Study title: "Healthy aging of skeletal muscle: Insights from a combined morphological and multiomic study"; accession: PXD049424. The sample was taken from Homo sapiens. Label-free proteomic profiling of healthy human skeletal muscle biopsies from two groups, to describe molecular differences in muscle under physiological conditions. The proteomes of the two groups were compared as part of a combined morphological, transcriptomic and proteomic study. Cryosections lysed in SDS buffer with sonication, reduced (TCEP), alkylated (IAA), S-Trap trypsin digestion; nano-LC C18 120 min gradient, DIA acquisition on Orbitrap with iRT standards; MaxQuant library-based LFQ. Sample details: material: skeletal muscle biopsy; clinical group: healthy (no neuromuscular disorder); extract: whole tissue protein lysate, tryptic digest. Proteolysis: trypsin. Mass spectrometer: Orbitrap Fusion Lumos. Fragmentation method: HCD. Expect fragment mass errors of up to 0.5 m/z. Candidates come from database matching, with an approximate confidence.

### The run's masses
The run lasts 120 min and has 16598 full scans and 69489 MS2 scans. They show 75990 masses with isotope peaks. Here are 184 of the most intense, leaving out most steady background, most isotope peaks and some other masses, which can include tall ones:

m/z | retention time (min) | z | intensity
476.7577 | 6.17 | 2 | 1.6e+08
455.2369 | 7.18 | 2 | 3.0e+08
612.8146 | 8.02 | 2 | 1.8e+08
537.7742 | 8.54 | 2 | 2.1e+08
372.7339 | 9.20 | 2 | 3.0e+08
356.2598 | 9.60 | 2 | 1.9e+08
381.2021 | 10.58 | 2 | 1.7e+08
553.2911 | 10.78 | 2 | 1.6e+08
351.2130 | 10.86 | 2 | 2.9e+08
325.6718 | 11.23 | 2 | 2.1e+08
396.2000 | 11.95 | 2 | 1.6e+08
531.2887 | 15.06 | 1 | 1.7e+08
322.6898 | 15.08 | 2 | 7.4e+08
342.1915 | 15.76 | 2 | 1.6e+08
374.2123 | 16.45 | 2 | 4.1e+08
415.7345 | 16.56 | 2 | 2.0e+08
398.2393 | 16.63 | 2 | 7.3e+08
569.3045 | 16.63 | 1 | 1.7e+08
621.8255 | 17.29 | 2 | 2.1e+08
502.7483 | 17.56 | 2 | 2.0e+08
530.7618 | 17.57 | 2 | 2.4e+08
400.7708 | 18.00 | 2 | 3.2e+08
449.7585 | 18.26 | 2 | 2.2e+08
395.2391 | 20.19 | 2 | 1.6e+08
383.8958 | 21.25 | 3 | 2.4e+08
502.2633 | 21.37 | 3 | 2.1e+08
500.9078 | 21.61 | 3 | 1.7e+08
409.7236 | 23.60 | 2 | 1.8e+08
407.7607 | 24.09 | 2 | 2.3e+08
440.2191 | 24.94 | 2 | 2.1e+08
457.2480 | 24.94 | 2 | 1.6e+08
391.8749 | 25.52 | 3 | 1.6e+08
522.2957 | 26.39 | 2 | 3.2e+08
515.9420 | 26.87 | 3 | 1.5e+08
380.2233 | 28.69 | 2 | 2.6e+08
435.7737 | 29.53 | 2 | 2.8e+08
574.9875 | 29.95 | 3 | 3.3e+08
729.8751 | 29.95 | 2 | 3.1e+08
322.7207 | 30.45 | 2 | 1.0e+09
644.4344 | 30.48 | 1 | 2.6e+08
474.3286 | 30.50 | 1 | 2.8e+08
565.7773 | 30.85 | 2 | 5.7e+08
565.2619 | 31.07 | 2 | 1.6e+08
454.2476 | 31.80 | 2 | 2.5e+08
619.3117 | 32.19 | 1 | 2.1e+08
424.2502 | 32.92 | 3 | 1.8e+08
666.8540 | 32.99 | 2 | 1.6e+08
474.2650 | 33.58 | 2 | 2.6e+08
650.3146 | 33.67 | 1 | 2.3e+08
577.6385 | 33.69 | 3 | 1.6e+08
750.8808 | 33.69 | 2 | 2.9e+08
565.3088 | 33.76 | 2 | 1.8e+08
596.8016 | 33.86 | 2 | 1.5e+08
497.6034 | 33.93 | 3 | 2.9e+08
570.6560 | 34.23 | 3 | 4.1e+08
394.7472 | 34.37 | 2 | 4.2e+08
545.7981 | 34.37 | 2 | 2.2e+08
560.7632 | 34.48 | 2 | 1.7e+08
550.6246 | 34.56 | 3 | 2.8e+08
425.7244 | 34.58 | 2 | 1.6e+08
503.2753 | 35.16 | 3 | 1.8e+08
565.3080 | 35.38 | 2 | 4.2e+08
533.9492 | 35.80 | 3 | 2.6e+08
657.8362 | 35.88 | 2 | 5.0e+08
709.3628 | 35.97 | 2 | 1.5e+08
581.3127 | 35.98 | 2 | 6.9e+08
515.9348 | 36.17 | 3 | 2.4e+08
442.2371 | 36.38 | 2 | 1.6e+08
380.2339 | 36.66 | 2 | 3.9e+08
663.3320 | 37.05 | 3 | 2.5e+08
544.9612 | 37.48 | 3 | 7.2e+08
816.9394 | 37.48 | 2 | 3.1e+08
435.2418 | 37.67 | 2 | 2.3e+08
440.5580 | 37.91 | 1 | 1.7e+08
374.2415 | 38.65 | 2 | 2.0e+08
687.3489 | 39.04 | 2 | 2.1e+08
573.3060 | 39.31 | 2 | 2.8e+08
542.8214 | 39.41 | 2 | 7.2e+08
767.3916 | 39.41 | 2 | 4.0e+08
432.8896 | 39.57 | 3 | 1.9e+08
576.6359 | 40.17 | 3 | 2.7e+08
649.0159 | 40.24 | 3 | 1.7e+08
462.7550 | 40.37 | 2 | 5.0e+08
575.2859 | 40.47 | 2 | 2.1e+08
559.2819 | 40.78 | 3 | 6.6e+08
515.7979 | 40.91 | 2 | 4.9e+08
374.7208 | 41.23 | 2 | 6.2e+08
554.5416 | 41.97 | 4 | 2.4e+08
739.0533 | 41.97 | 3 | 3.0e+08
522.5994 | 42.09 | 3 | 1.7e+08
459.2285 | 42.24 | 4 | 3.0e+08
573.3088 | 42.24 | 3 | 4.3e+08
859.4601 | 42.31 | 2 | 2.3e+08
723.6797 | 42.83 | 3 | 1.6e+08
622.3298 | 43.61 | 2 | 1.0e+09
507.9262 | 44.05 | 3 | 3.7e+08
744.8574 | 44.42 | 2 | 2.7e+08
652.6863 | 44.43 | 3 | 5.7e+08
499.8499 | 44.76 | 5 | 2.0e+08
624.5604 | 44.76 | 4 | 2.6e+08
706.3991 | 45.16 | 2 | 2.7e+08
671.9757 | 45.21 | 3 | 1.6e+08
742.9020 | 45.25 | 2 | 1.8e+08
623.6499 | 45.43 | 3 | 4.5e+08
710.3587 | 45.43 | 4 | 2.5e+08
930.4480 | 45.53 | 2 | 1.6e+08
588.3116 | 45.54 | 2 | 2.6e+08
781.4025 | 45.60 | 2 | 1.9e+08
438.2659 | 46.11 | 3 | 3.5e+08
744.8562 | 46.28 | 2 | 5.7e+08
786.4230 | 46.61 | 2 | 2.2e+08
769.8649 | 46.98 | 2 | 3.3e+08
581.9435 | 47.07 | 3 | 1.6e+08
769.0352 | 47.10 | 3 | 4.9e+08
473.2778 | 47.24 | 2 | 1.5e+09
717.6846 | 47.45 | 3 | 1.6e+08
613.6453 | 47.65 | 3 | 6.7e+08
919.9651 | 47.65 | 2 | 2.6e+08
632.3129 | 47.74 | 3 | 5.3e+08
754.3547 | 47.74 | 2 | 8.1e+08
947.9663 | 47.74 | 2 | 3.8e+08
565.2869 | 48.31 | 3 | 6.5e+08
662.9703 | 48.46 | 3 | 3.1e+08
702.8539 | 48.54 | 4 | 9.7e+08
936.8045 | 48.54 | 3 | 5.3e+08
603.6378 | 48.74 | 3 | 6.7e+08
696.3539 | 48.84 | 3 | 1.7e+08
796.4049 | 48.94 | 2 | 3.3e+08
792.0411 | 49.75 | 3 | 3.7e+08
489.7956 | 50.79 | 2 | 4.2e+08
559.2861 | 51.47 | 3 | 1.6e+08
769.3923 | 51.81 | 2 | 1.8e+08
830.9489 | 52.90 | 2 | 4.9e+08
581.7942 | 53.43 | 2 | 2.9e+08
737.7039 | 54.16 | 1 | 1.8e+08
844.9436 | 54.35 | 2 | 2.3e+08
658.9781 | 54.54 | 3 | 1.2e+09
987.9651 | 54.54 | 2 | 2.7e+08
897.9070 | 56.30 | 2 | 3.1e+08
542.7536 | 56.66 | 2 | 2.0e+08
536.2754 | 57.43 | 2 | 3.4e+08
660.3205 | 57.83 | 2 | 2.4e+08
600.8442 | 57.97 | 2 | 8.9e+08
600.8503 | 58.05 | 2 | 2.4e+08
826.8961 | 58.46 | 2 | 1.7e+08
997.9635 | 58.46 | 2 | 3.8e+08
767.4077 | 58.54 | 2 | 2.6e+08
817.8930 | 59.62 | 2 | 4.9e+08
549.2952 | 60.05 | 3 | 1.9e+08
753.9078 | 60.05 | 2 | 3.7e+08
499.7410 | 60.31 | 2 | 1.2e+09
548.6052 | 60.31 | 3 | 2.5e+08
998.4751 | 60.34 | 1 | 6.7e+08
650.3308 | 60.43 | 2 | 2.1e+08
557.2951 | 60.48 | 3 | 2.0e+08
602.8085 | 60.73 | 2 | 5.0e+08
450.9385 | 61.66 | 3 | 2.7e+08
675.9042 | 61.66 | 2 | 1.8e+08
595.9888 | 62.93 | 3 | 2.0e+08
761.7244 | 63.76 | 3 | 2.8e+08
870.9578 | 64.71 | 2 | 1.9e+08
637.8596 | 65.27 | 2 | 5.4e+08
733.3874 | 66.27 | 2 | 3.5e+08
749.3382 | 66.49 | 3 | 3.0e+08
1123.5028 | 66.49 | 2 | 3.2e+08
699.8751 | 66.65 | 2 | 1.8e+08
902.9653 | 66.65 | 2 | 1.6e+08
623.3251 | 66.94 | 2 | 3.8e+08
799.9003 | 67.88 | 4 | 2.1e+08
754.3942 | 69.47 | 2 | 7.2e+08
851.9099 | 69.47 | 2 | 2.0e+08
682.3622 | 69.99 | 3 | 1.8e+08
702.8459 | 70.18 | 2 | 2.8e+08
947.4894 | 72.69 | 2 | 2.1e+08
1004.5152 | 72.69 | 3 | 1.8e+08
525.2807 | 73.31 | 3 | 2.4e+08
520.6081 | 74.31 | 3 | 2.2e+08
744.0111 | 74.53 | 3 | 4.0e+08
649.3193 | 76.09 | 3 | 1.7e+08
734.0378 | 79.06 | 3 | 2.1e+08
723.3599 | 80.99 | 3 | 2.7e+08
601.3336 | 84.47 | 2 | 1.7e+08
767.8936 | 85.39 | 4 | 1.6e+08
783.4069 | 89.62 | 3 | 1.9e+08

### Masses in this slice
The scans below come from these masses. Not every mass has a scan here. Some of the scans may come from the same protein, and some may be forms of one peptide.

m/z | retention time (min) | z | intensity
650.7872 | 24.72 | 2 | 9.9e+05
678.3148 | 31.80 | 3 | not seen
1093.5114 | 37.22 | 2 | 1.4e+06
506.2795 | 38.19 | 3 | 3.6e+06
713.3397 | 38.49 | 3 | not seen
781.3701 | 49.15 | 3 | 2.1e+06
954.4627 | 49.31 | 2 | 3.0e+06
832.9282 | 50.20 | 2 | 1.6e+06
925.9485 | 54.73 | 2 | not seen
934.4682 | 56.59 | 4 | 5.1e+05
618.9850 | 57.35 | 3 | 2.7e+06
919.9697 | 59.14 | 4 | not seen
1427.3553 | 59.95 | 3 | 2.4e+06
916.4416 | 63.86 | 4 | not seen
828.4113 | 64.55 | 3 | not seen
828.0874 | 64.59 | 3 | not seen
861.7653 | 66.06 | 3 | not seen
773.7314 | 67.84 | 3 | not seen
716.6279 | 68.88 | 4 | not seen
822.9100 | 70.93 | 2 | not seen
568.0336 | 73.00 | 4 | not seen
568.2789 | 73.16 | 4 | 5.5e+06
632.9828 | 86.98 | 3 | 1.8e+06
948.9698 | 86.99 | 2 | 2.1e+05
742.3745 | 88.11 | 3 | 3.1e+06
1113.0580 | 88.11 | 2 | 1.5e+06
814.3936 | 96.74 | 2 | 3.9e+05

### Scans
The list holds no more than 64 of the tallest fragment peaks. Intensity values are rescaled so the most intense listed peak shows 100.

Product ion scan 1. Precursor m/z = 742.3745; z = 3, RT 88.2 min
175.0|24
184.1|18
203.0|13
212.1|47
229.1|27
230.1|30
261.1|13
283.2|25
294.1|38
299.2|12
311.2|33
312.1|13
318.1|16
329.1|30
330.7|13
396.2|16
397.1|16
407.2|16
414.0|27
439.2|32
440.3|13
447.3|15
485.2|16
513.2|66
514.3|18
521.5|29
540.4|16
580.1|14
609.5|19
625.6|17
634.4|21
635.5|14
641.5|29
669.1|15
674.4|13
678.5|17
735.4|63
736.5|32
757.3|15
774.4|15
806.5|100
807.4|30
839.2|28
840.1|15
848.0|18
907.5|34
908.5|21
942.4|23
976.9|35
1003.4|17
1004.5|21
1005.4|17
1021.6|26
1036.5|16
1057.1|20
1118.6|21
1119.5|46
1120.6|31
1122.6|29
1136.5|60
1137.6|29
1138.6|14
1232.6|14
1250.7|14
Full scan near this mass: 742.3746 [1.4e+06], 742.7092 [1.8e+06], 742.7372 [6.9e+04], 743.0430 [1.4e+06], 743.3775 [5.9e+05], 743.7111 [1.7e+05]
Possible identities:
* DSPNVQTSFLDNTATLNIFK: 99%
Source protein: Titin (TTN, Q8WZ42)
Peak annotations: a2 at 175.0 | b2 at 203.0 | y4++ at 261.1 | y2 at 294.1 | b4-H2O at 396.2 | y3 at 407.2 | a5 at 485.2 | b5 at 513.2 | b5 isotope at 514.3 | y11++ at 625.6 | y5 at 634.4 | y6 at 735.4 | y6 isotope at 736.5 | y7 at 806.5 | y7 isotope at 807.4 | y8 at 907.5 | y8 isotope at 908.5 | y9 at 1021.6 | y10-H2O at 1118.6 | y10 at 1136.5 | y10 isotope at 1137.6 | y11-NH3 at 1232.6

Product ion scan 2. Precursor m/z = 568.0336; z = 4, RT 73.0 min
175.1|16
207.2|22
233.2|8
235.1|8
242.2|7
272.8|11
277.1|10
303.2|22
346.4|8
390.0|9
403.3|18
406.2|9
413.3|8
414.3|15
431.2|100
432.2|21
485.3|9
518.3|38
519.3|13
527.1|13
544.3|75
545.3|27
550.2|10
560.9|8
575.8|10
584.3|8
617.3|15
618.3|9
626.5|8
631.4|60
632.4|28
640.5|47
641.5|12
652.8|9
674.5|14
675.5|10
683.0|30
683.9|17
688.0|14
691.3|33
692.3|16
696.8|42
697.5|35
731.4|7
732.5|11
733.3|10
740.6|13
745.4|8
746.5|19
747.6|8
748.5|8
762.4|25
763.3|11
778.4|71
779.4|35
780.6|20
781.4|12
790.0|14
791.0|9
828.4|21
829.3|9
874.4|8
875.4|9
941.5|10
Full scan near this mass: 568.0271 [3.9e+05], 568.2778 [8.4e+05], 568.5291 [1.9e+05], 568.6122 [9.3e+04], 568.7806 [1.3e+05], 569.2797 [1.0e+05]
Possible identities:
* SERDEKEFEELVSFIQQR: 99%
Source protein: Titin (TTN, Q8WZ42)
Peak annotations: y1 at 175.1 | y4++ at 272.8 | y2 at 303.2 | y5++ at 346.4 | y3-H2O at 413.3 | y3 at 431.2 | y3 isotope at 432.2 | y4 at 544.3 | y4 isotope at 545.3 | b9++ at 575.8 | b5 at 617.3 | b10-H2O++ at 631.4 | b10++ at 640.5 | b11-H2O++ at 688.0 | y5 at 691.3 | y5 isotope at 692.3 | b11++ at 696.8 | b6 at 745.4 | b12++ at 746.5 | y6 at 778.4 | y6 isotope at 779.4 | b13++ at 790.0 | b7 at 874.4

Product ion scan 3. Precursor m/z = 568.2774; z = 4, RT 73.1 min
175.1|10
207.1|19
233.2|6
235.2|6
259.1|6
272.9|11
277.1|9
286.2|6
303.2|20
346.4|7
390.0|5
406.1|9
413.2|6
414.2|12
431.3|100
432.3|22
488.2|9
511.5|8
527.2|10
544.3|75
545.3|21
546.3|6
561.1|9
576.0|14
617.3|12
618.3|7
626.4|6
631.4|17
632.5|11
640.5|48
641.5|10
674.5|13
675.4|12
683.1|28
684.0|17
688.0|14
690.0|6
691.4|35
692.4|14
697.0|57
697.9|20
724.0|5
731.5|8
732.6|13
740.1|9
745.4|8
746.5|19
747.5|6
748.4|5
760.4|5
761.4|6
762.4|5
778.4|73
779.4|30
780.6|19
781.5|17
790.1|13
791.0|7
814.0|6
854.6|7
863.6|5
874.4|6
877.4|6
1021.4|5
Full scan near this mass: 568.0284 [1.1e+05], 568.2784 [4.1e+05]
Possible identities:
* SERDEKEFEELVSFIQQR as its M+1 isotope: 65%
* SERDEKEFEELVSFIQ[Deamidated]QR: 10%
* anything else: 25%
Source protein: Titin (TTN, Q8WZ42), if the peptide is right
Peak annotations, assuming the first: y1 at 175.1 | y4++ at 272.9 | y2-NH3 at 286.2 | y2 at 303.2 | y5++ at 346.4 | y3-H2O at 413.2 | y3-NH3 at 414.2 | y3 at 431.3 | y3 isotope at 432.3 | b4 at 488.2 | b8++ at 511.5 | b13+++ or y4-NH3 at 527.2 | y4 at 544.3 | y4 isotope at 545.3 | b9++ or b14+++ at 576.0 | b5 at 617.3 | b5 isotope at 618.3 | b10-H2O++ at 631.4 | b10++ at 640.5 | b11-H2O++ at 688.0 | y5 at 691.4 | y5 isotope at 692.4 | b11++ at 697.0 | b6 at 745.4 | b12++ at 746.5 | y6-H2O at 760.4 | y6-NH3 at 761.4 | y6 at 778.4 | y6 isotope at 779.4 | b13++ at 790.1 | b14++ at 863.6 | b7 at 874.4 | y7 at 877.4 | b8 at 1021.4

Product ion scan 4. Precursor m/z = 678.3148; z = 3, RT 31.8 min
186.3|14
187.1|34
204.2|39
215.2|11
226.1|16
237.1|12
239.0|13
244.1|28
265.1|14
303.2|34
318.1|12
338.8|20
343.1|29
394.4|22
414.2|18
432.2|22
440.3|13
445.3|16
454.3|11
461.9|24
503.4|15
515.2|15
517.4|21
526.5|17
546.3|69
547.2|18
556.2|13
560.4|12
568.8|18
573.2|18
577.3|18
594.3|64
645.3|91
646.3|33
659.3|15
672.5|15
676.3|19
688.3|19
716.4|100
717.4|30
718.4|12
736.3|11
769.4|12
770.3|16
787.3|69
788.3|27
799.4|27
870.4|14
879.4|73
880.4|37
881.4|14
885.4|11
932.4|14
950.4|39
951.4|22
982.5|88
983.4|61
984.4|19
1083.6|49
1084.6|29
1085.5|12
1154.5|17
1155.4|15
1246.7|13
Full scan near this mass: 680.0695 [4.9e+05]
Possible identities:
* VDKGDSGQYTCYAVNEVGK: 99%
Source protein: Titin (TTN, Q8WZ42)
Peak annotations: a2 at 187.1 | y2 at 204.2 | b2 at 215.2 | y3 at 303.2 | b3 at 343.1 | b8++ at 394.4 | y4-H2O at 414.2 | y4 at 432.2 | y8++ at 440.3 | b5 at 515.2 | b10-H2O++ at 517.4 | b10++ at 526.5 | y5 at 546.3 | y5 isotope at 547.2 | b11-H2O++ at 568.8 | y6 at 645.3 | y6 isotope at 646.3 | b7 or b12++ at 659.3 | parent-H2O+++ at 672.5 | y12++ at 688.3 | y7 at 716.4 | y7 isotope at 717.4 | b8-H2O at 769.4 | b8-NH3 at 770.3 | b8 at 787.3 | b8 isotope at 788.3 | y8 at 879.4 | y8 isotope at 880.4 | b9-H2O at 932.4 | b9 at 950.4 | b9 isotope at 951.4 | y9 at 982.5 | y9 isotope at 983.4 | y10 at 1083.6 | y10 isotope at 1084.6 | b11 at 1154.5 | b11 isotope at 1155.4 | y11 at 1246.7

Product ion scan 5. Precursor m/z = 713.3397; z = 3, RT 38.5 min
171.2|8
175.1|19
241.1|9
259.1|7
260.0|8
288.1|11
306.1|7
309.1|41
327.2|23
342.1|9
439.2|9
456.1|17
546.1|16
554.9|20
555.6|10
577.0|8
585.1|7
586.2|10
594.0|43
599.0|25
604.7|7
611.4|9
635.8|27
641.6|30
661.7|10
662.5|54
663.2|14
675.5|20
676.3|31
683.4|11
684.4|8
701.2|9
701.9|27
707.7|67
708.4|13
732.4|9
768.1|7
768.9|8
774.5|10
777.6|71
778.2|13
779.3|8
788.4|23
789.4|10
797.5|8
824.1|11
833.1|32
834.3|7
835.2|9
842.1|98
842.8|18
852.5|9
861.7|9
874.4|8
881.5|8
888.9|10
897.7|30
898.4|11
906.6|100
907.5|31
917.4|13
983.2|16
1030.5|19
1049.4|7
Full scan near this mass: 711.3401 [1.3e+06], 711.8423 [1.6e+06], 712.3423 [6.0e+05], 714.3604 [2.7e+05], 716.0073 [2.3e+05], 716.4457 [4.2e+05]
Possible identities:
* [Gln->pyro-Glu]-QSQEEETHRLEIEEIER: 99%
Source protein: Titin (TTN, Q8WZ42)
Peak annotations: a2 at 171.2 | y1 at 175.1 | b3-H2O at 309.1 | b3 at 327.2 | b4-NH3 at 439.2 | b4 at 456.1 | b9++ at 554.9 | y9++ at 594.0 | y14+++ at 604.7 | b10++ at 611.4 | y10++ at 662.5 | y5 at 675.5 | parent-H2O+++ at 707.7 | b12++ at 732.4 | y12++ at 777.6 | y6 at 788.4 | y6 isotope at 789.4 | y13-H2O++ at 833.1 | y13++ at 842.1 | b14-H2O++ at 852.5 | b14++ at 861.7 | y14++ at 906.6 | y7 at 917.4 | y8 at 1030.5

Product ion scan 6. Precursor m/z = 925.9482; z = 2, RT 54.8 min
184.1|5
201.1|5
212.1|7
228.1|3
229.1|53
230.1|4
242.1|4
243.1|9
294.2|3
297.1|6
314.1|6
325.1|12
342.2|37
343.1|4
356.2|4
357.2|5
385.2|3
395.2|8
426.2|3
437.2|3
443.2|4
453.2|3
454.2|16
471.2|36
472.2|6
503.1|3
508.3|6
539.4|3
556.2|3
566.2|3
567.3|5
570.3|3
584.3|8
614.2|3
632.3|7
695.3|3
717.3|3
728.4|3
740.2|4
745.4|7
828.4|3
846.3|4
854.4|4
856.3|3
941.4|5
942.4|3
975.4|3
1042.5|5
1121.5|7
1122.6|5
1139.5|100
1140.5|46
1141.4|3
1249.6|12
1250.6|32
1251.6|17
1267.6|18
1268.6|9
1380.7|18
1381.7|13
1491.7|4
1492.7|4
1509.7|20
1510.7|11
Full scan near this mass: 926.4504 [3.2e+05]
Possible identities:
* NNIEIQPTSNCEITFK: 99%
Source protein: Titin (TTN, Q8WZ42)
Peak annotations: a2 at 201.1 | b2-NH3 at 212.1 | b2 at 229.1 | y2 at 294.2 | b3-NH3 at 325.1 | b3 at 342.2 | y3 at 395.2 | a4 at 443.2 | b4-H2O at 453.2 | b4-NH3 at 454.2 | b4 at 471.2 | b4 isotope at 472.2 | y4 at 508.3 | a5 at 556.2 | b5-NH3 at 567.3 | y10++ at 570.3 | b5 at 584.3 | b6-NH3 at 695.3 | y6 at 740.2 | y7 at 854.4 | y8 at 941.4 | y8 isotope at 942.4 | y9 at 1042.5 | y10-H2O at 1121.5 | y10 at 1139.5 | y10 isotope at 1140.5 | y11-H2O at 1249.6 | y11-NH3 at 1250.6 | y11-NH3 isotope at 1251.6 | y11 at 1267.6 | y11 isotope at 1268.6 | y12 at 1380.7 | y12 isotope at 1381.7 | y13-H2O at 1491.7 | y13 at 1509.7 | y13 isotope at 1510.7

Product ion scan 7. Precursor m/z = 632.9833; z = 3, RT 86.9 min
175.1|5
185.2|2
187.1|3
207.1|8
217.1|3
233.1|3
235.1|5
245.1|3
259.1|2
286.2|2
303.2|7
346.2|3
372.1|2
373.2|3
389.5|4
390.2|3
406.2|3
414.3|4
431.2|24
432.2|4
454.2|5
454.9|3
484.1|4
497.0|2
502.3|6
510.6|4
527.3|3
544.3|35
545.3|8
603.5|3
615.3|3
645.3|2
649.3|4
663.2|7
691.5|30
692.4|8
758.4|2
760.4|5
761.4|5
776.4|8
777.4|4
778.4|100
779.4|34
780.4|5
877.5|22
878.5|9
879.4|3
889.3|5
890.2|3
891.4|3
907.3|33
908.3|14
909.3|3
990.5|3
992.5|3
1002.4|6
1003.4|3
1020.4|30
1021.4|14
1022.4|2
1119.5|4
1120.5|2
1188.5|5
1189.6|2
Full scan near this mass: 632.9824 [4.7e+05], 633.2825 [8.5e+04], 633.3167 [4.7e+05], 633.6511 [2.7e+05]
Compared with scan 2, the neutral mass is about 372.18 Da lighter. Recurring here: scan 2's y1, y2, y3, y4, y5, y5++ and y6. Moved by the same mass, divided by the ion's charge: scan 2's b5 to 245.1 (b2 here), b6 to 373.2 (b3 here), b7 to 502.3 (b4 here), b10++ to 454.2 (b7++ here).
Possible identities:
* DEKEFEELVSFIQQR: 99%
Source protein: Titin (TTN, Q8WZ42)
Peak annotations: y1 at 175.1 | b3++ at 187.1 | y3-H2O++ at 207.1 | a2 at 217.1 | b2 at 245.1 | y2-NH3 at 286.2 | y2 at 303.2 | y5++ at 346.2 | b3 at 373.2 | y3 at 431.2 | y3 isotope at 432.2 | b7++ at 454.2 | b4 at 502.3 | y4-NH3 at 527.3 | y4 at 544.3 | y4 isotope at 545.3 | b5 at 649.3 | y5 at 691.5 | y5 isotope at 692.4 | y6 at 778.4 | y6 isotope at 779.4 | y7 at 877.5 | y7 isotope at 878.5 | b7-H2O at 889.3 | b7-H2O isotope at 890.2 | y14++ at 891.4 | b7 at 907.3 | b7 isotope at 908.3 | y8 at 990.5 | b8-H2O at 1002.4 | b8 at 1020.4 | b8 isotope at 1021.4 | b10-H2O at 1188.5

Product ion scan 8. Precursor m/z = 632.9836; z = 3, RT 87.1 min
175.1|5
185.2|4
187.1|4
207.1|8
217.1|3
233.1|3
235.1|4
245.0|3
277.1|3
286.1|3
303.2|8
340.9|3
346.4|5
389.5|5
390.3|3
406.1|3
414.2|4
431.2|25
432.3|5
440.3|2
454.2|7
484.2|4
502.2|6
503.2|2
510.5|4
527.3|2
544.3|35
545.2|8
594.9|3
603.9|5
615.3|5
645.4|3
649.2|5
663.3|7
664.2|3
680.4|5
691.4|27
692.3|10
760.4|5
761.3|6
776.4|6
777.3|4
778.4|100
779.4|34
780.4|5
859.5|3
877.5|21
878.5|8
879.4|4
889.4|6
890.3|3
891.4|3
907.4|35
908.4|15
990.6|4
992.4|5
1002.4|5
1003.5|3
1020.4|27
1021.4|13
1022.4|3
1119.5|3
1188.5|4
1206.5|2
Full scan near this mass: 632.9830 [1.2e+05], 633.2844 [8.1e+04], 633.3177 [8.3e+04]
The same precursor as scan 7 and at about the same time. Recurring here: scan 7's y1, y2, y3, y4, y5, y6, y7 and y8.
Possible identities:
* DEKEFEELVSFIQQR: 99%
Source protein: Titin (TTN, Q8WZ42)
Peak annotations: y1 at 175.1 | b3++ at 187.1 | a2 at 217.1 | b2 at 245.0 | y2-NH3 at 286.1 | y2 at 303.2 | y3-NH3 at 414.2 | y3 at 431.2 | y3 isotope at 432.3 | b7++ at 454.2 | b4-H2O at 484.2 | b4 at 502.2 | b4 isotope at 503.2 | y4-NH3 at 527.3 | y4 at 544.3 | y4 isotope at 545.2 | b10++ at 603.9 | b5 at 649.2 | y5 at 691.4 | y5 isotope at 692.3 | y6 at 778.4 | y6 isotope at 779.4 | y7-H2O at 859.5 | y7 at 877.5 | y7 isotope at 878.5 | b7-H2O at 889.4 | b7 at 907.4 | b7 isotope at 908.4 | y8 at 990.6 | b8-H2O at 1002.4 | b8 at 1020.4 | b8 isotope at 1021.4 | b9 at 1119.5 | b10-H2O at 1188.5 | b10 at 1206.5

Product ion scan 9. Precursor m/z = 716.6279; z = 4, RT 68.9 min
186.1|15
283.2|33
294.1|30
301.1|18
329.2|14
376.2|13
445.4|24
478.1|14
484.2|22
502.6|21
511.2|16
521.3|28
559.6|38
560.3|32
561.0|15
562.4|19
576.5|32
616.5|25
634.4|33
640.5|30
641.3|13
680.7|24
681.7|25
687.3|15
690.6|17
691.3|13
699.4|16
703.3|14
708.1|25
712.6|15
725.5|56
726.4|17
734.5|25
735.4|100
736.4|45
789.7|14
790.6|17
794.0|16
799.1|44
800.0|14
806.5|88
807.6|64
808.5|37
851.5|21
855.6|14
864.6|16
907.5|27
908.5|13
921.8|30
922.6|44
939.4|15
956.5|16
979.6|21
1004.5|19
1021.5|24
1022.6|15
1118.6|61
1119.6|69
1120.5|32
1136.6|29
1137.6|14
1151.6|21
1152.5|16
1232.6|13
Against scan 1, this peptide measures about 638.38 Da heavier. Recurring here: that scan's y2, y5, y6, y7, y8, y9 and y10. Moved by the same mass: scan 1's b5 to 1151.6 (b11 here).
Possible identities:
* DGKPLKDSPNVQTSFLDNTATLNIFK: 99%
Source protein: Titin (TTN, Q8WZ42)
Peak annotations: b3-H2O at 283.2 | y2 at 294.1 | b3 at 301.1 | b5 at 511.2 | y4 at 521.3 | b11++ at 576.5 | y5 at 634.4 | b12++ at 640.5 | b13++ at 691.3 | b14-H2O++ at 725.5 | b14++ at 734.5 | y6 at 735.4 | y6 isotope at 736.4 | b15-H2O++ at 799.1 | y7 at 806.5 | b16-H2O++ at 855.6 | b16++ at 864.6 | y8 at 907.5 | y8 isotope at 908.5 | b17++ at 921.8 | y9-NH3 at 1004.5 | y9 at 1021.5 | y9 isotope at 1022.6 | y10-H2O at 1118.6 | y10-NH3 at 1119.6 | y10-NH3 isotope at 1120.5 | y10 at 1136.6 | y10 isotope at 1137.6 | b11 at 1151.6 | b11 isotope at 1152.5 | y11-NH3 at 1232.6

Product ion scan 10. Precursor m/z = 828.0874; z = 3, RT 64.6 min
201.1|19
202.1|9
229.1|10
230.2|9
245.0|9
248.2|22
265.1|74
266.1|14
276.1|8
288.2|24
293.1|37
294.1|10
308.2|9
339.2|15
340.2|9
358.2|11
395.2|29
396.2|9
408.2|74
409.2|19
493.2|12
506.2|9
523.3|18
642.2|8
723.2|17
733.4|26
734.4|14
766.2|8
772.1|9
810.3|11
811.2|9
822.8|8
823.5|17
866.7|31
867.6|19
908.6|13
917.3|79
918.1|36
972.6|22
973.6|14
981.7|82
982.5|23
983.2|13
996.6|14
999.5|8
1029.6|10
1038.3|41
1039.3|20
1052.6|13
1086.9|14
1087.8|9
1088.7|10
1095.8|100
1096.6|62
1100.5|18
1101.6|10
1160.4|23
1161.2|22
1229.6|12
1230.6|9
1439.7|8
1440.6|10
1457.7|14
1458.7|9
Possible identities:
* YEDLETSAELRIEAEPIQFTK: 99%
Source protein: Titin (TTN, Q8WZ42)
Peak annotations: y2 at 248.2 | a2 at 265.1 | b2 at 293.1 | y3 at 395.2 | y3 isotope at 396.2 | b3 at 408.2 | b3 isotope at 409.2 | a4 at 493.2 | y4-NH3 at 506.2 | y4 at 523.3 | y12++ at 723.2 | y6 at 733.4 | y6 isotope at 734.4 | y15++ at 866.7 | y16++ at 917.3 | y17++ at 981.7 | b9 or y18++ at 1038.3 | y19++ at 1095.8

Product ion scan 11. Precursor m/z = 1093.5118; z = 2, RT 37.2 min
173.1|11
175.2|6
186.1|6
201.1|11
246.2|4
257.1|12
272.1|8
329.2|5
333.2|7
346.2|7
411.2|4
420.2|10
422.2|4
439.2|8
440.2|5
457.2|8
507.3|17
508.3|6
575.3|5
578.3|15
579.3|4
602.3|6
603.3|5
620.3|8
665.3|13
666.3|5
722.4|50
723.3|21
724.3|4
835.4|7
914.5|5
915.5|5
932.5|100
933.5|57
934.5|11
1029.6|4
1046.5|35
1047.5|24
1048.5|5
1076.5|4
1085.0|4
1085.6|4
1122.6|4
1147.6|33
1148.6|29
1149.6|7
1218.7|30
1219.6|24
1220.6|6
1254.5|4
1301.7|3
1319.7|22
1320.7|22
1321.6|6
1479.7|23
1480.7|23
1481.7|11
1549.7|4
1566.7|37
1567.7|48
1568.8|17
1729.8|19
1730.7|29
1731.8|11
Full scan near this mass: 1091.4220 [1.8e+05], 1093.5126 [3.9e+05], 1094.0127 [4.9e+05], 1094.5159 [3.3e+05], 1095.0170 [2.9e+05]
Possible identities:
* SLAGQYSC[Carbamidomethyl]TATNPIGSASSSAR: 99%
Source protein: Titin (TTN, Q8WZ42)
Peak annotations: a2 at 173.1 | y1 at 175.2 | b2 at 201.1 | y2 at 246.2 | b3 at 272.1 | b4 at 329.2 | y3 at 333.2 | y4 at 420.2 | b5-H2O at 439.2 | b5 at 457.2 | y5 at 507.3 | y5 isotope at 508.3 | y6 at 578.3 | y6 isotope at 579.3 | b6-H2O at 602.3 | b6 at 620.3 | y7 at 665.3 | y7 isotope at 666.3 | y8 at 722.4 | y8 isotope at 723.3 | y9 at 835.4 | y10-H2O at 914.5 | y10-NH3 at 915.5 | y10 at 932.5 | y10 isotope at 933.5 | y11-NH3 at 1029.6 | y11 at 1046.5 | y11 isotope at 1047.5 | b11-H2O at 1122.6 | y12 at 1147.6 | y12 isotope at 1148.6 | y13 at 1218.7 | y13 isotope at 1219.6 | b12 at 1254.5 | y14-H2O at 1301.7 | y14 at 1319.7 | y14 isotope at 1320.7 | y15 at 1479.7 | y15 isotope at 1480.7 | y16-NH3 at 1549.7 | y16 at 1566.7 | y17 at 1729.8

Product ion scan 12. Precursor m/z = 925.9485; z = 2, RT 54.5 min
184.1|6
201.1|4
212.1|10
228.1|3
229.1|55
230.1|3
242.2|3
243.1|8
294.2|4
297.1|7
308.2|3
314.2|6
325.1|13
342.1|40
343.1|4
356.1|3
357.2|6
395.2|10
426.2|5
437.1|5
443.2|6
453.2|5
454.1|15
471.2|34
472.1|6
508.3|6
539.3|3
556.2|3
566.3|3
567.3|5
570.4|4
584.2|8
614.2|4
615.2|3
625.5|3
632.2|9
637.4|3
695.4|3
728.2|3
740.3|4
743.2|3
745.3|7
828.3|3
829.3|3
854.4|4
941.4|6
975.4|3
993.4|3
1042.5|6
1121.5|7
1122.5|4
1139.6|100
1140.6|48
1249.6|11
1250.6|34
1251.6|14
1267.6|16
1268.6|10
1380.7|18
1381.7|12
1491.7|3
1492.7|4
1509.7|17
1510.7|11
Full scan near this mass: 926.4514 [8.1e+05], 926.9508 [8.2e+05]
The same precursor as scan 6 and at about the same time. The peaks in common include scan 6's y7, y8, y9, y10, y10++, y11, y12 and y13.
Possible identities:
* NNIEIQPTSNCEITFK: 99%
Source protein: Titin (TTN, Q8WZ42)
Peak annotations: a2 at 201.1 | b2-NH3 at 212.1 | b2 at 229.1 | y2 at 294.2 | a3 at 314.2 | b3-NH3 at 325.1 | b3 at 342.1 | y3 at 395.2 | a4 at 443.2 | b4-H2O at 453.2 | b4-NH3 at 454.1 | b4 at 471.2 | b4 isotope at 472.1 | y4 at 508.3 | a5 at 556.2 | b5-H2O at 566.3 | b5-NH3 at 567.3 | y10++ at 570.4 | b5 at 584.2 | y5 at 637.4 | b6-NH3 at 695.4 | y6 at 740.3 | y7 at 854.4 | y8 at 941.4 | y9 at 1042.5 | y10-H2O at 1121.5 | y10 at 1139.6 | y10 isotope at 1140.6 | y11-H2O at 1249.6 | y11-NH3 at 1250.6 | y11-NH3 isotope at 1251.6 | y11 at 1267.6 | y11 isotope at 1268.6 | y12 at 1380.7 | y12 isotope at 1381.7 | y13-H2O at 1491.7 | y13-NH3 at 1492.7 | y13 at 1509.7 | y13 isotope at 1510.7

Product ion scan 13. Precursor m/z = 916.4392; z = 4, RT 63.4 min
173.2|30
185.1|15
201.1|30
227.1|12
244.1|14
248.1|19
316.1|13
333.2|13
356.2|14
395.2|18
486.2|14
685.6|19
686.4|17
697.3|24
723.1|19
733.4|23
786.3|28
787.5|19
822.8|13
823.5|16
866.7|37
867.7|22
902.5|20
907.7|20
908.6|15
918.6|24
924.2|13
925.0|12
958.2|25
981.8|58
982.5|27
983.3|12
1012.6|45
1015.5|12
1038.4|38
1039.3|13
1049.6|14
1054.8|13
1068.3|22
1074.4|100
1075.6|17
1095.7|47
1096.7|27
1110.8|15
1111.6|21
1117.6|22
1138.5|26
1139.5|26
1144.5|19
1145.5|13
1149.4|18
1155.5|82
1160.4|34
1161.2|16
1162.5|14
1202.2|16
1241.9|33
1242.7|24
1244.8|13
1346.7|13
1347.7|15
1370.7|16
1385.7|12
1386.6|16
Compared with scan 10, the neutral mass is about 1180.49 Da heavier. Recurring here: scan 10's y2, y3, y6, y12++, y15++, y17++ and y19++.
Possible identities:
* AEDQGQYTC[Carbamidomethyl]KYEDLETSAELRIEAEPIQFTK: 99%
Source protein: Titin (TTN, Q8WZ42)
Peak annotations: a2 at 173.2 | b2 at 201.1 | y2 at 248.1 | b3 at 316.1 | y3 at 395.2 | y12++ at 723.1 | y6 at 733.4 | y15++ at 866.7 | y17++ at 981.8 | y25+++ at 1012.6 | y18++ at 1038.4 | y19++ at 1095.7 | b29+++ at 1139.5 | y20++ at 1160.4 | y21++ at 1241.9 | b21++ at 1244.8 | y23++ at 1385.7

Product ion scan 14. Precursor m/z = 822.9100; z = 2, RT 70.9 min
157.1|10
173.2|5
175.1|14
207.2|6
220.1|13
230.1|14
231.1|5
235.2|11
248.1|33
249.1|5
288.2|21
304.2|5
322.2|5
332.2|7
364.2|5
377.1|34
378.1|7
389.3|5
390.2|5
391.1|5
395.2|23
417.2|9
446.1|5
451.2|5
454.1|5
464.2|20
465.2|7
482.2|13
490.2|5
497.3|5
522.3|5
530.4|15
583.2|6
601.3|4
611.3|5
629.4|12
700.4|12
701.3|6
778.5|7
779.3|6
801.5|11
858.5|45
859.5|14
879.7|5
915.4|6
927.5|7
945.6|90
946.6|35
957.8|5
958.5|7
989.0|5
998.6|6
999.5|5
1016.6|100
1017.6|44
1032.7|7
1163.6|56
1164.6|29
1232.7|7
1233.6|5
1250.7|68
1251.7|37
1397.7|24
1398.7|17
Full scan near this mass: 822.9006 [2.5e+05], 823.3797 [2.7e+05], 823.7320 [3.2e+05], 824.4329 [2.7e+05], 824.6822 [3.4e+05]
Possible identities:
* C[Carbamidomethyl]SFSFASGTAVLELR: 99%
Source protein: Titin (TTN, Q8WZ42)
Peak annotations: y1-H2O at 157.1 | y1 at 175.1 | a2 at 220.1 | b2-H2O at 230.1 | b2 at 248.1 | y2 at 288.2 | b3-H2O at 377.1 | b3 at 395.2 | y3 at 417.2 | a4 at 454.1 | b4-H2O at 464.2 | b4 at 482.2 | y4 at 530.4 | a5 at 601.3 | b5-H2O at 611.3 | y5 at 629.4 | b6 or y6 at 700.4 | y7 at 801.5 | y8 at 858.5 | y8 isotope at 859.5 | y9 at 945.6 | y9 isotope at 946.6 | y10 at 1016.6 | y10 isotope at 1017.6 | y11 at 1163.6 | y11 isotope at 1164.6 | y12-H2O at 1232.7 | y12 at 1250.7 | y12 isotope at 1251.7 | y13 at 1397.7 | y13 isotope at 1398.7

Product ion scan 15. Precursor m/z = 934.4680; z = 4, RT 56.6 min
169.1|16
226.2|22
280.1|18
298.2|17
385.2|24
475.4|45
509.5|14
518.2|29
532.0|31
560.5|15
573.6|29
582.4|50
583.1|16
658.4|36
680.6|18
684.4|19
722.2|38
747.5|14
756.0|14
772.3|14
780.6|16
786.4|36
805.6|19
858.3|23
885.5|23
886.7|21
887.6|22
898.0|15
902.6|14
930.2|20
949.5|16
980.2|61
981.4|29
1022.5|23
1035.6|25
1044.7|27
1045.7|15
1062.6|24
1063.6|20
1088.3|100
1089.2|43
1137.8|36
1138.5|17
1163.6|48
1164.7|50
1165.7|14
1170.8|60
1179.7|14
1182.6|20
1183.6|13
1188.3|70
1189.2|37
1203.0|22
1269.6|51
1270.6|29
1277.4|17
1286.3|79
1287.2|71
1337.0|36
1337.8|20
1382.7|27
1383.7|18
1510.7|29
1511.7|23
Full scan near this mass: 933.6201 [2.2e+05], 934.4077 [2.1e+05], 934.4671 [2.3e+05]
Possible identities:
* KPPVFDQHLTPVTVSEGEYVQLSC[Carbamidomethyl]HVQGSEPIR as its M+1 isotope: 60%
* KPPVFDQHLTPVTVSEGEYVQ[Deamidated]LSC[Carbamidomethyl]HVQGSEPIR: 20%
* anything else: 20%
Source protein: Titin (TTN, Q8WZ42), if the peptide is right
Peak annotations, assuming the first: b2 at 226.2 | y3 at 385.2 | b8++ at 475.4 | b9++ at 532.0 | b10++ at 582.4 | y6 at 658.4 | b12++ at 680.6 | b6 at 684.4 | y13++ at 756.0 | b14++ at 780.6 | y7 at 786.4 | y14++ at 805.6 | y8 at 885.5 | b8 at 949.5 | y17++ at 980.2 | y9 at 1022.5 | y18-H2O++ at 1035.6 | y18++ at 1044.7 | b9 at 1062.6 | b9 isotope at 1063.6 | y19++ at 1088.3 | y20++ at 1137.8 | b10 at 1163.6 | y10 at 1182.6 | y10 isotope at 1183.6 | y21++ at 1188.3 | y11 at 1269.6 | y11 isotope at 1270.6 | y23++ at 1286.3 | y24++ at 1337.0 | y12 at 1382.7 | y12 isotope at 1383.7 | y13 at 1510.7 | y13 isotope at 1511.7

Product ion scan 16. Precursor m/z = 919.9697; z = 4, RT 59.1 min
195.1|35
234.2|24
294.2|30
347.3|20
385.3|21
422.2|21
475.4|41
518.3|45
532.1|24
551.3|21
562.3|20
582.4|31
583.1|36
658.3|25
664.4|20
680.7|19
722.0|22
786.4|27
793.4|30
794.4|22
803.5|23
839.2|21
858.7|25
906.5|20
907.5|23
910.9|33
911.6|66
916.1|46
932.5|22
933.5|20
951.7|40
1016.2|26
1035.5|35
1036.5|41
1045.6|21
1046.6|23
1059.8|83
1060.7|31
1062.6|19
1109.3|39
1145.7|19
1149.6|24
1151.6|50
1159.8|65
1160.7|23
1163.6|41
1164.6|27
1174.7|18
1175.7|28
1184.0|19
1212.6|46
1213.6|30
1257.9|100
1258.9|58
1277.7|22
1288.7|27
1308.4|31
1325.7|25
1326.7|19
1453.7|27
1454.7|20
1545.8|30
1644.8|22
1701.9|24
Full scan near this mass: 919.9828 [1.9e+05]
Possible identities:
* KPPVFDQHLTPVTVSEGEYVQLSCHVQGSEPIR: 99%
Source protein: Titin (TTN, Q8WZ42)
Peak annotations: y3 at 385.3 | b4 at 422.2 | b8++ at 475.4 | b9++ at 532.1 | b5-H2O at 551.3 | b10++ at 582.4 | y6 at 658.3 | b12++ at 680.7 | y7 at 786.4 | y15++ at 858.7 | b8-NH3 at 932.5 | y17++ at 951.7 | y18++ at 1016.2 | b9-NH3 at 1045.6 | y19++ at 1059.8 | b9 at 1062.6 | y20++ at 1109.3 | y31+++ at 1151.6 | y21++ at 1159.8 | b10 at 1163.6 | b10 isotope at 1164.6 | y32+++ at 1184.0 | y11 at 1212.6 | y11 isotope at 1213.6 | y23++ at 1257.9 | y24++ at 1308.4 | y12 at 1325.7 | y12 isotope at 1326.7 | y13 at 1453.7 | y13 isotope at 1454.7 | y28-H2O++ at 1545.8

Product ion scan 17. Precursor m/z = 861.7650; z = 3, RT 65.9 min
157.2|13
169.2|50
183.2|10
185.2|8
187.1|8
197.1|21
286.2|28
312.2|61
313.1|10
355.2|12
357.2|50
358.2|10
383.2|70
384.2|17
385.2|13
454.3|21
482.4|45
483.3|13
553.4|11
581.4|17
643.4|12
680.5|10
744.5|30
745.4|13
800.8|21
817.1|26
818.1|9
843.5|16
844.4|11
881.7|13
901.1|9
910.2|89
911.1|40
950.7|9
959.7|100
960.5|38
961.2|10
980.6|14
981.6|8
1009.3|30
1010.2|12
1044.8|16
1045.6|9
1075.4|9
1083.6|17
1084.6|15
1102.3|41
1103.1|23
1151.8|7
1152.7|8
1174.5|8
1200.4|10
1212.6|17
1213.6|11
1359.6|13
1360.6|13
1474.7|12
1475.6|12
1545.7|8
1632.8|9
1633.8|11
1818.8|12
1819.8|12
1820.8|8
Possible identities:
* LAPVDAVVGESADFECHVTGTQPIK: 99%
Source protein: Titin (TTN, Q8WZ42)
Peak annotations: a2 at 157.2 | b2 at 185.2 | y3 at 357.2 | y3 isotope at 358.2 | b8++ at 383.2 | y12+++ at 454.3 | y6 at 643.4 | y12++ at 680.5 | y7 at 744.5 | y7 isotope at 745.4 | y23+++ at 800.8 | y15++ at 817.1 | y8 at 843.5 | y16++ at 881.7 | y17-H2O++ at 901.1 | y17++ at 910.2 | y18-H2O++ at 950.7 | y18++ at 959.7 | y9 at 980.6 | y9 isotope at 981.6 | y19++ at 1009.3 | y20++ at 1044.8 | y10 at 1083.6 | y21++ at 1102.3 | y22++ at 1151.8 | y23++ at 1200.4 | y11 at 1212.6 | y11 isotope at 1213.6 | y12 at 1359.6 | y12 isotope at 1360.6 | y13 at 1474.7 | y13 isotope at 1475.6 | y14 at 1545.7 | y15 at 1632.8 | y15 isotope at 1633.8 | y17 at 1818.8 | y17 isotope at 1819.8

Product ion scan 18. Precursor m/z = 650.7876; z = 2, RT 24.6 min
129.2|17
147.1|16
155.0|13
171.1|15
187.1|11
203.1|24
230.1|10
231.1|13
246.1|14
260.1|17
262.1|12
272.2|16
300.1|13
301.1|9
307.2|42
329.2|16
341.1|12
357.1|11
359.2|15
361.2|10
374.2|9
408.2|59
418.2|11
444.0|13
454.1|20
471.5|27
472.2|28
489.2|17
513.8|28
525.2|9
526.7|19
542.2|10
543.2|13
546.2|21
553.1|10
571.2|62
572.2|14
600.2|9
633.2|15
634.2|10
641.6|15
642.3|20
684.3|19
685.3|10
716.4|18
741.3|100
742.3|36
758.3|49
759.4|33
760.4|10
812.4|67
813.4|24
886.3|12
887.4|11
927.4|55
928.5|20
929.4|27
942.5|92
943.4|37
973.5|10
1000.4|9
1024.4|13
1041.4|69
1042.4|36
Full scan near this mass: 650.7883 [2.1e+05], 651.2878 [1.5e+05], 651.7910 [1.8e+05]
Possible identities:
* AGMNDAGLYTC[Carbamidomethyl]K: 99%
Source protein: Titin (TTN, Q8WZ42)
Peak annotations: y1 at 147.1 | b3 at 260.1 | y2 at 307.2 | b4-NH3 at 357.1 | b4 at 374.2 | y3 at 408.2 | b5-NH3 at 472.2 | b5 at 489.2 | b6-H2O at 542.2 | b6-NH3 at 543.2 | y4 at 571.2 | y4 isotope at 572.2 | b7-NH3 at 600.2 | y5 at 684.3 | y5 isotope at 685.3 | y6 at 741.3 | y6 isotope at 742.3 | y7 at 812.4 | y7 isotope at 813.4 | y8 at 927.4 | y8 isotope at 928.5 | y9-NH3 at 1024.4 | y9 at 1041.4 | y9 isotope at 1042.4

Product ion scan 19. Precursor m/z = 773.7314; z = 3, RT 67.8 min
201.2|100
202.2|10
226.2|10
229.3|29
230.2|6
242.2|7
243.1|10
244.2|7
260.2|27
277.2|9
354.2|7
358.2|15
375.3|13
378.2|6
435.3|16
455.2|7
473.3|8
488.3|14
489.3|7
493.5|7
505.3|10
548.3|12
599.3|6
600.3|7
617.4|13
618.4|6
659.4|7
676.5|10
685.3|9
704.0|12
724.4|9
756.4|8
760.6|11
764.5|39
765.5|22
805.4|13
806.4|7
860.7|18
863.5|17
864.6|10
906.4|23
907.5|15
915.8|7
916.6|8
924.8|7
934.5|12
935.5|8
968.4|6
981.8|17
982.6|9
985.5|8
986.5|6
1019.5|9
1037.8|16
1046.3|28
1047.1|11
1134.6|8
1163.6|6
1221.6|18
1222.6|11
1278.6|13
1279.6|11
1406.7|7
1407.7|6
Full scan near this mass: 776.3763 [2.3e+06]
Possible identities:
* DIENQTVLKDNDAVFEIDIK: 99%
Source protein: Titin (TTN, Q8WZ42)
Peak annotations: a2 at 201.2 | b2 at 229.3 | y2-H2O at 242.2 | y2-NH3 at 243.1 | y2 at 260.2 | b3 at 358.2 | y3 at 375.3 | b4-NH3 at 455.2 | y4 at 488.3 | y5-H2O at 599.3 | b5 at 600.3 | y5 at 617.4 | y5 isotope at 618.4 | y12++ at 704.0 | y13++ at 760.6 | y6 at 764.5 | y6 isotope at 765.5 | y15++ at 860.7 | y7 at 863.5 | y7 isotope at 864.6 | y16++ at 924.8 | y8 at 934.5 | y8 isotope at 935.5 | y17++ at 981.8 | y18++ at 1046.3 | y10 at 1163.6 | y11 at 1278.6 | y11 isotope at 1279.6 | y12 at 1406.7 | y12 isotope at 1407.7

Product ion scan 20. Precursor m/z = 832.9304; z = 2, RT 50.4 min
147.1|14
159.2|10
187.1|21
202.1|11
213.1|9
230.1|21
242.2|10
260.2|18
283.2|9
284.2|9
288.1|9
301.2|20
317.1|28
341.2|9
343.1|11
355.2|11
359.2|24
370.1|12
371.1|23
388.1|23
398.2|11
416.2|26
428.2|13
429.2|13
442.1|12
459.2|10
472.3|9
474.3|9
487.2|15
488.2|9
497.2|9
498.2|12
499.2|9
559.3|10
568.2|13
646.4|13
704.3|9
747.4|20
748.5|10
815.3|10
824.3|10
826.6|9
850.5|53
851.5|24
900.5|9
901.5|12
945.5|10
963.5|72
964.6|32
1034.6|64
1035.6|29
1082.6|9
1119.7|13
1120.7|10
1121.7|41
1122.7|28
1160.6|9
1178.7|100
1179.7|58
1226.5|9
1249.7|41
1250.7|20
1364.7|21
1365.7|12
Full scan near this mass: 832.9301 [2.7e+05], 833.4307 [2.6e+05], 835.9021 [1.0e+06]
Possible identities:
* VSNDAGSALCTSSIVIK: 99%
Source protein: Titin (TTN, Q8WZ42)
Peak annotations: y1 at 147.1 | a2 at 159.2 | b2 at 187.1 | y2-H2O at 242.2 | y2 at 260.2 | b3-H2O at 283.2 | b3 at 301.2 | y3-H2O at 341.2 | y3 at 359.2 | a4 at 388.1 | b4-H2O at 398.2 | b4 at 416.2 | a5 at 459.2 | y4 at 472.3 | b5 at 487.2 | y5 at 559.3 | y6 at 646.4 | y7 at 747.4 | y7 isotope at 748.5 | b9 at 815.3 | y8 at 850.5 | y8 isotope at 851.5 | b10-NH3 at 901.5 | y9-H2O at 945.5 | y9 at 963.5 | y9 isotope at 964.6 | y10 at 1034.6 | y10 isotope at 1035.6 | y11 at 1121.7 | y11 isotope at 1122.7 | y12-H2O at 1160.6 | y12 at 1178.7 | y12 isotope at 1179.7 | y13 at 1249.7 | y13 isotope at 1250.7 | y14 at 1364.7 | y14 isotope at 1365.7

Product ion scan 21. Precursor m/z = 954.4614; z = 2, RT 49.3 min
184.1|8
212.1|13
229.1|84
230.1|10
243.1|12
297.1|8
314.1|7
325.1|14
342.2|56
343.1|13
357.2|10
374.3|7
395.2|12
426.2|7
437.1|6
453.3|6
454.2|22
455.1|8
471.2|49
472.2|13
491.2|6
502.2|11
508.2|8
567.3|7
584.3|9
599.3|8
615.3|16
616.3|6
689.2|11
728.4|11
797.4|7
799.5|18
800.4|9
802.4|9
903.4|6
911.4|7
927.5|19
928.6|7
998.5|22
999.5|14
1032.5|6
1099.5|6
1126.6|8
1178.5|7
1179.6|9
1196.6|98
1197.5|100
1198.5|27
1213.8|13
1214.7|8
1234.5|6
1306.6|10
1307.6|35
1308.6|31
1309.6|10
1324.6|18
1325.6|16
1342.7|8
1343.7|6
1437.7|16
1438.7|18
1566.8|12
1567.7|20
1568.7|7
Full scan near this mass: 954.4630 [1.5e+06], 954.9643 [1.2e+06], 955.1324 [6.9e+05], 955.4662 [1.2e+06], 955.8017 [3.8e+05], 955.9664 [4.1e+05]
Against scan 12, this peptide measures about 57.03 Da heavier. Shared peaks include scan 12's b2, b3, b4, b5, y3 and y4. Moved by the same mass: that scan's y6 to 797.4, y7 to 911.4, y8 to 998.5, y9 to 1099.5, y10 to 1196.6.
Possible identities:
* NNIEIQPTSNC[Carbamidomethyl]EITFK: 99%
Source protein: Titin (TTN, Q8WZ42)
Peak annotations: b2-NH3 at 212.1 | b2 at 229.1 | a3 at 314.1 | b3-NH3 at 325.1 | b3 at 342.2 | y3 at 395.2 | b4-H2O at 453.3 | b4-NH3 at 454.2 | b4-NH3 isotope at 455.1 | b4 at 471.2 | b4 isotope at 472.2 | y4 at 508.2 | b5-NH3 at 567.3 | b5 at 584.3 | y10++ at 599.3 | y6 at 797.4 | y7 at 911.4 | y8 at 998.5 | y8 isotope at 999.5 | y9 at 1099.5 | y10-H2O at 1178.5 | y10-NH3 at 1179.6 | y10 at 1196.6 | y11-H2O at 1306.6 | y11 at 1324.6 | y11 isotope at 1325.6 | y12 at 1437.7 | y13 at 1566.8

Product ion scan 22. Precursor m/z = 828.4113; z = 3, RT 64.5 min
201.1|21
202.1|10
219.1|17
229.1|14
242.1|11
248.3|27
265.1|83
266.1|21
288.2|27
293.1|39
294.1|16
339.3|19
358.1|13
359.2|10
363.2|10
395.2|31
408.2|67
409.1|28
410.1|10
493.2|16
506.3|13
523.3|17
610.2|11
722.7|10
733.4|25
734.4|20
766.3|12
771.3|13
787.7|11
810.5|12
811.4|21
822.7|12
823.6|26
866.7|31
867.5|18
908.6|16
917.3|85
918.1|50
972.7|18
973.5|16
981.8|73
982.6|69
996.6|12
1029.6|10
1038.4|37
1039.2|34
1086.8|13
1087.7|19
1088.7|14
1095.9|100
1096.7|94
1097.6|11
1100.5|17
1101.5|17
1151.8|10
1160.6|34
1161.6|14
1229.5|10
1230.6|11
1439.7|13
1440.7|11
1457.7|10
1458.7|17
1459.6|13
Possible identities: none found

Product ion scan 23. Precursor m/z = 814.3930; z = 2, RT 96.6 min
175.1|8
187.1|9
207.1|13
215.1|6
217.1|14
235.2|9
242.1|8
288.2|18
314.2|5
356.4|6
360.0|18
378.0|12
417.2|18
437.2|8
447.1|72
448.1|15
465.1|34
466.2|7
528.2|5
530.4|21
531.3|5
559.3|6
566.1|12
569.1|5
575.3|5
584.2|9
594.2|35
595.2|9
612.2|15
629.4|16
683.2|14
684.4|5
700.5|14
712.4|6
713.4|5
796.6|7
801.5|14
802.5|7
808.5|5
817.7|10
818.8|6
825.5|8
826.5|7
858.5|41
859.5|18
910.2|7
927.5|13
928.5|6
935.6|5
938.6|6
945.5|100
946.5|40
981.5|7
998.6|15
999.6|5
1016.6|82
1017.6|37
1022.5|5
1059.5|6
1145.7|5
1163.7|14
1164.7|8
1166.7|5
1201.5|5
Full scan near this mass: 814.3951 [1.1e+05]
Compared with scan 14, this peptide measures about 17.03 Da lighter. The peaks in common include that scan's y3, y4, y5, y7, y8, y9, y10 and y11. Shifted by that mass: that scan's b3 to 378.0, b4 to 465.1.
Possible identities:
* C[Pyro-carbamidomethyl]SFSFASGTAVLELR: 70%
* anything else: 30%
Source protein: Titin (TTN, Q8WZ42), if the peptide is right
Peak annotations: y1 at 175.1 | y2 at 288.2 | b3-H2O at 360.0 | b3 at 378.0 | y3 at 417.2 | a4 at 437.2 | b4-H2O at 447.1 | b4-H2O isotope at 448.1 | b4 at 465.1 | b4 isotope at 466.2 | y4 at 530.4 | y4 isotope at 531.3 | a5 at 584.2 | b5-H2O at 594.2 | b5-H2O isotope at 595.2 | b5 at 612.2 | y5 at 629.4 | b6 at 683.2 | b6 isotope at 684.4 | y6 at 700.5 | y7 at 801.5 | y7 isotope at 802.5 | y8 at 858.5 | y8 isotope at 859.5 | y9-H2O at 927.5 | y9 at 945.5 | y9 isotope at 946.5 | b10-H2O at 981.5 | y10-H2O at 998.6 | y10 at 1016.6 | y10 isotope at 1017.6 | y11-H2O at 1145.7 | y11 at 1163.7 | y11 isotope at 1164.7

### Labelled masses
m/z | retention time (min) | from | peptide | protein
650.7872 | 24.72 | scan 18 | AGMNDAGLYTC[Carbamidomethyl]K | TTN
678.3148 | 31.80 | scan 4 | VDKGDSGQYTCYAVNEVGK | TTN
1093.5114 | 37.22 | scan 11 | SLAGQYSC[Carbamidomethyl]TATNPIGSASSSAR | TTN
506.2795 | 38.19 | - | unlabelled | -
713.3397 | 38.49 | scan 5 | [Gln->pyro-Glu]-QSQEEETHRLEIEEIER | TTN
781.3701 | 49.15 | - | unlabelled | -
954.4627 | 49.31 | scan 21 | NNIEIQPTSNC[Carbamidomethyl]EITFK | TTN
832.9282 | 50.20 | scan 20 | VSNDAGSALCTSSIVIK | TTN
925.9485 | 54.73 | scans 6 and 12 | NNIEIQPTSNCEITFK | TTN
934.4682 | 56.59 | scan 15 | KPPVFDQHLTPVTVSEGEYVQLSC[Carbamidomethyl]HVQGSEPIR as its M+1 isotope (uncertain) | TTN, if the peptide is right
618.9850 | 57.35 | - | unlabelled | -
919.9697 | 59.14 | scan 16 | KPPVFDQHLTPVTVSEGEYVQLSCHVQGSEPIR | TTN
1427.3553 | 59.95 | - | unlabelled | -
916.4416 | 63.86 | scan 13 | AEDQGQYTC[Carbamidomethyl]KYEDLETSAELRIEAEPIQFTK | TTN
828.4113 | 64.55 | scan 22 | unlabelled | -
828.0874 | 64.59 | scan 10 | YEDLETSAELRIEAEPIQFTK | TTN
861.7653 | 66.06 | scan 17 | LAPVDAVVGESADFECHVTGTQPIK | TTN
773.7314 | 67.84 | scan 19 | DIENQTVLKDNDAVFEIDIK | TTN
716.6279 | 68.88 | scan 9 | DGKPLKDSPNVQTSFLDNTATLNIFK | TTN
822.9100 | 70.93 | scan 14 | C[Carbamidomethyl]SFSFASGTAVLELR | TTN
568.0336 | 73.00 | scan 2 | SERDEKEFEELVSFIQQR | TTN
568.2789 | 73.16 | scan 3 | SERDEKEFEELVSFIQQR as its M+1 isotope (uncertain) | TTN, if the peptide is right
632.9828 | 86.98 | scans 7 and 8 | DEKEFEELVSFIQQR | TTN
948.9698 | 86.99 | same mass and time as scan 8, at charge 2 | DEKEFEELVSFIQQR | TTN
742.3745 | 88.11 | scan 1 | DSPNVQTSFLDNTATLNIFK | TTN
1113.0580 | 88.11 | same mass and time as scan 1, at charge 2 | DSPNVQTSFLDNTATLNIFK | TTN
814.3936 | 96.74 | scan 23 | C[Pyro-carbamidomethyl]SFSFASGTAVLELR (uncertain) | TTN, if the peptide is right

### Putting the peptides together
- Scans 1, 2, 4, 5, 6, 7, 8, 9, 10, 11, 12, 13, 14, 16, 17, 18, 19, 20 and 21: 16 peptides of Titin (TTN, Q8WZ42). These scans cover residues 9020-9045, 9049-9070, 9086-9110, 9142-9160, 9213-9228, 9239-9267, 9271-9303, 9319-9333, 9542-9576, 9588-9607 and 9735-9765 of its 34350 residues. Scans 3, 15 and 23 may belong here too.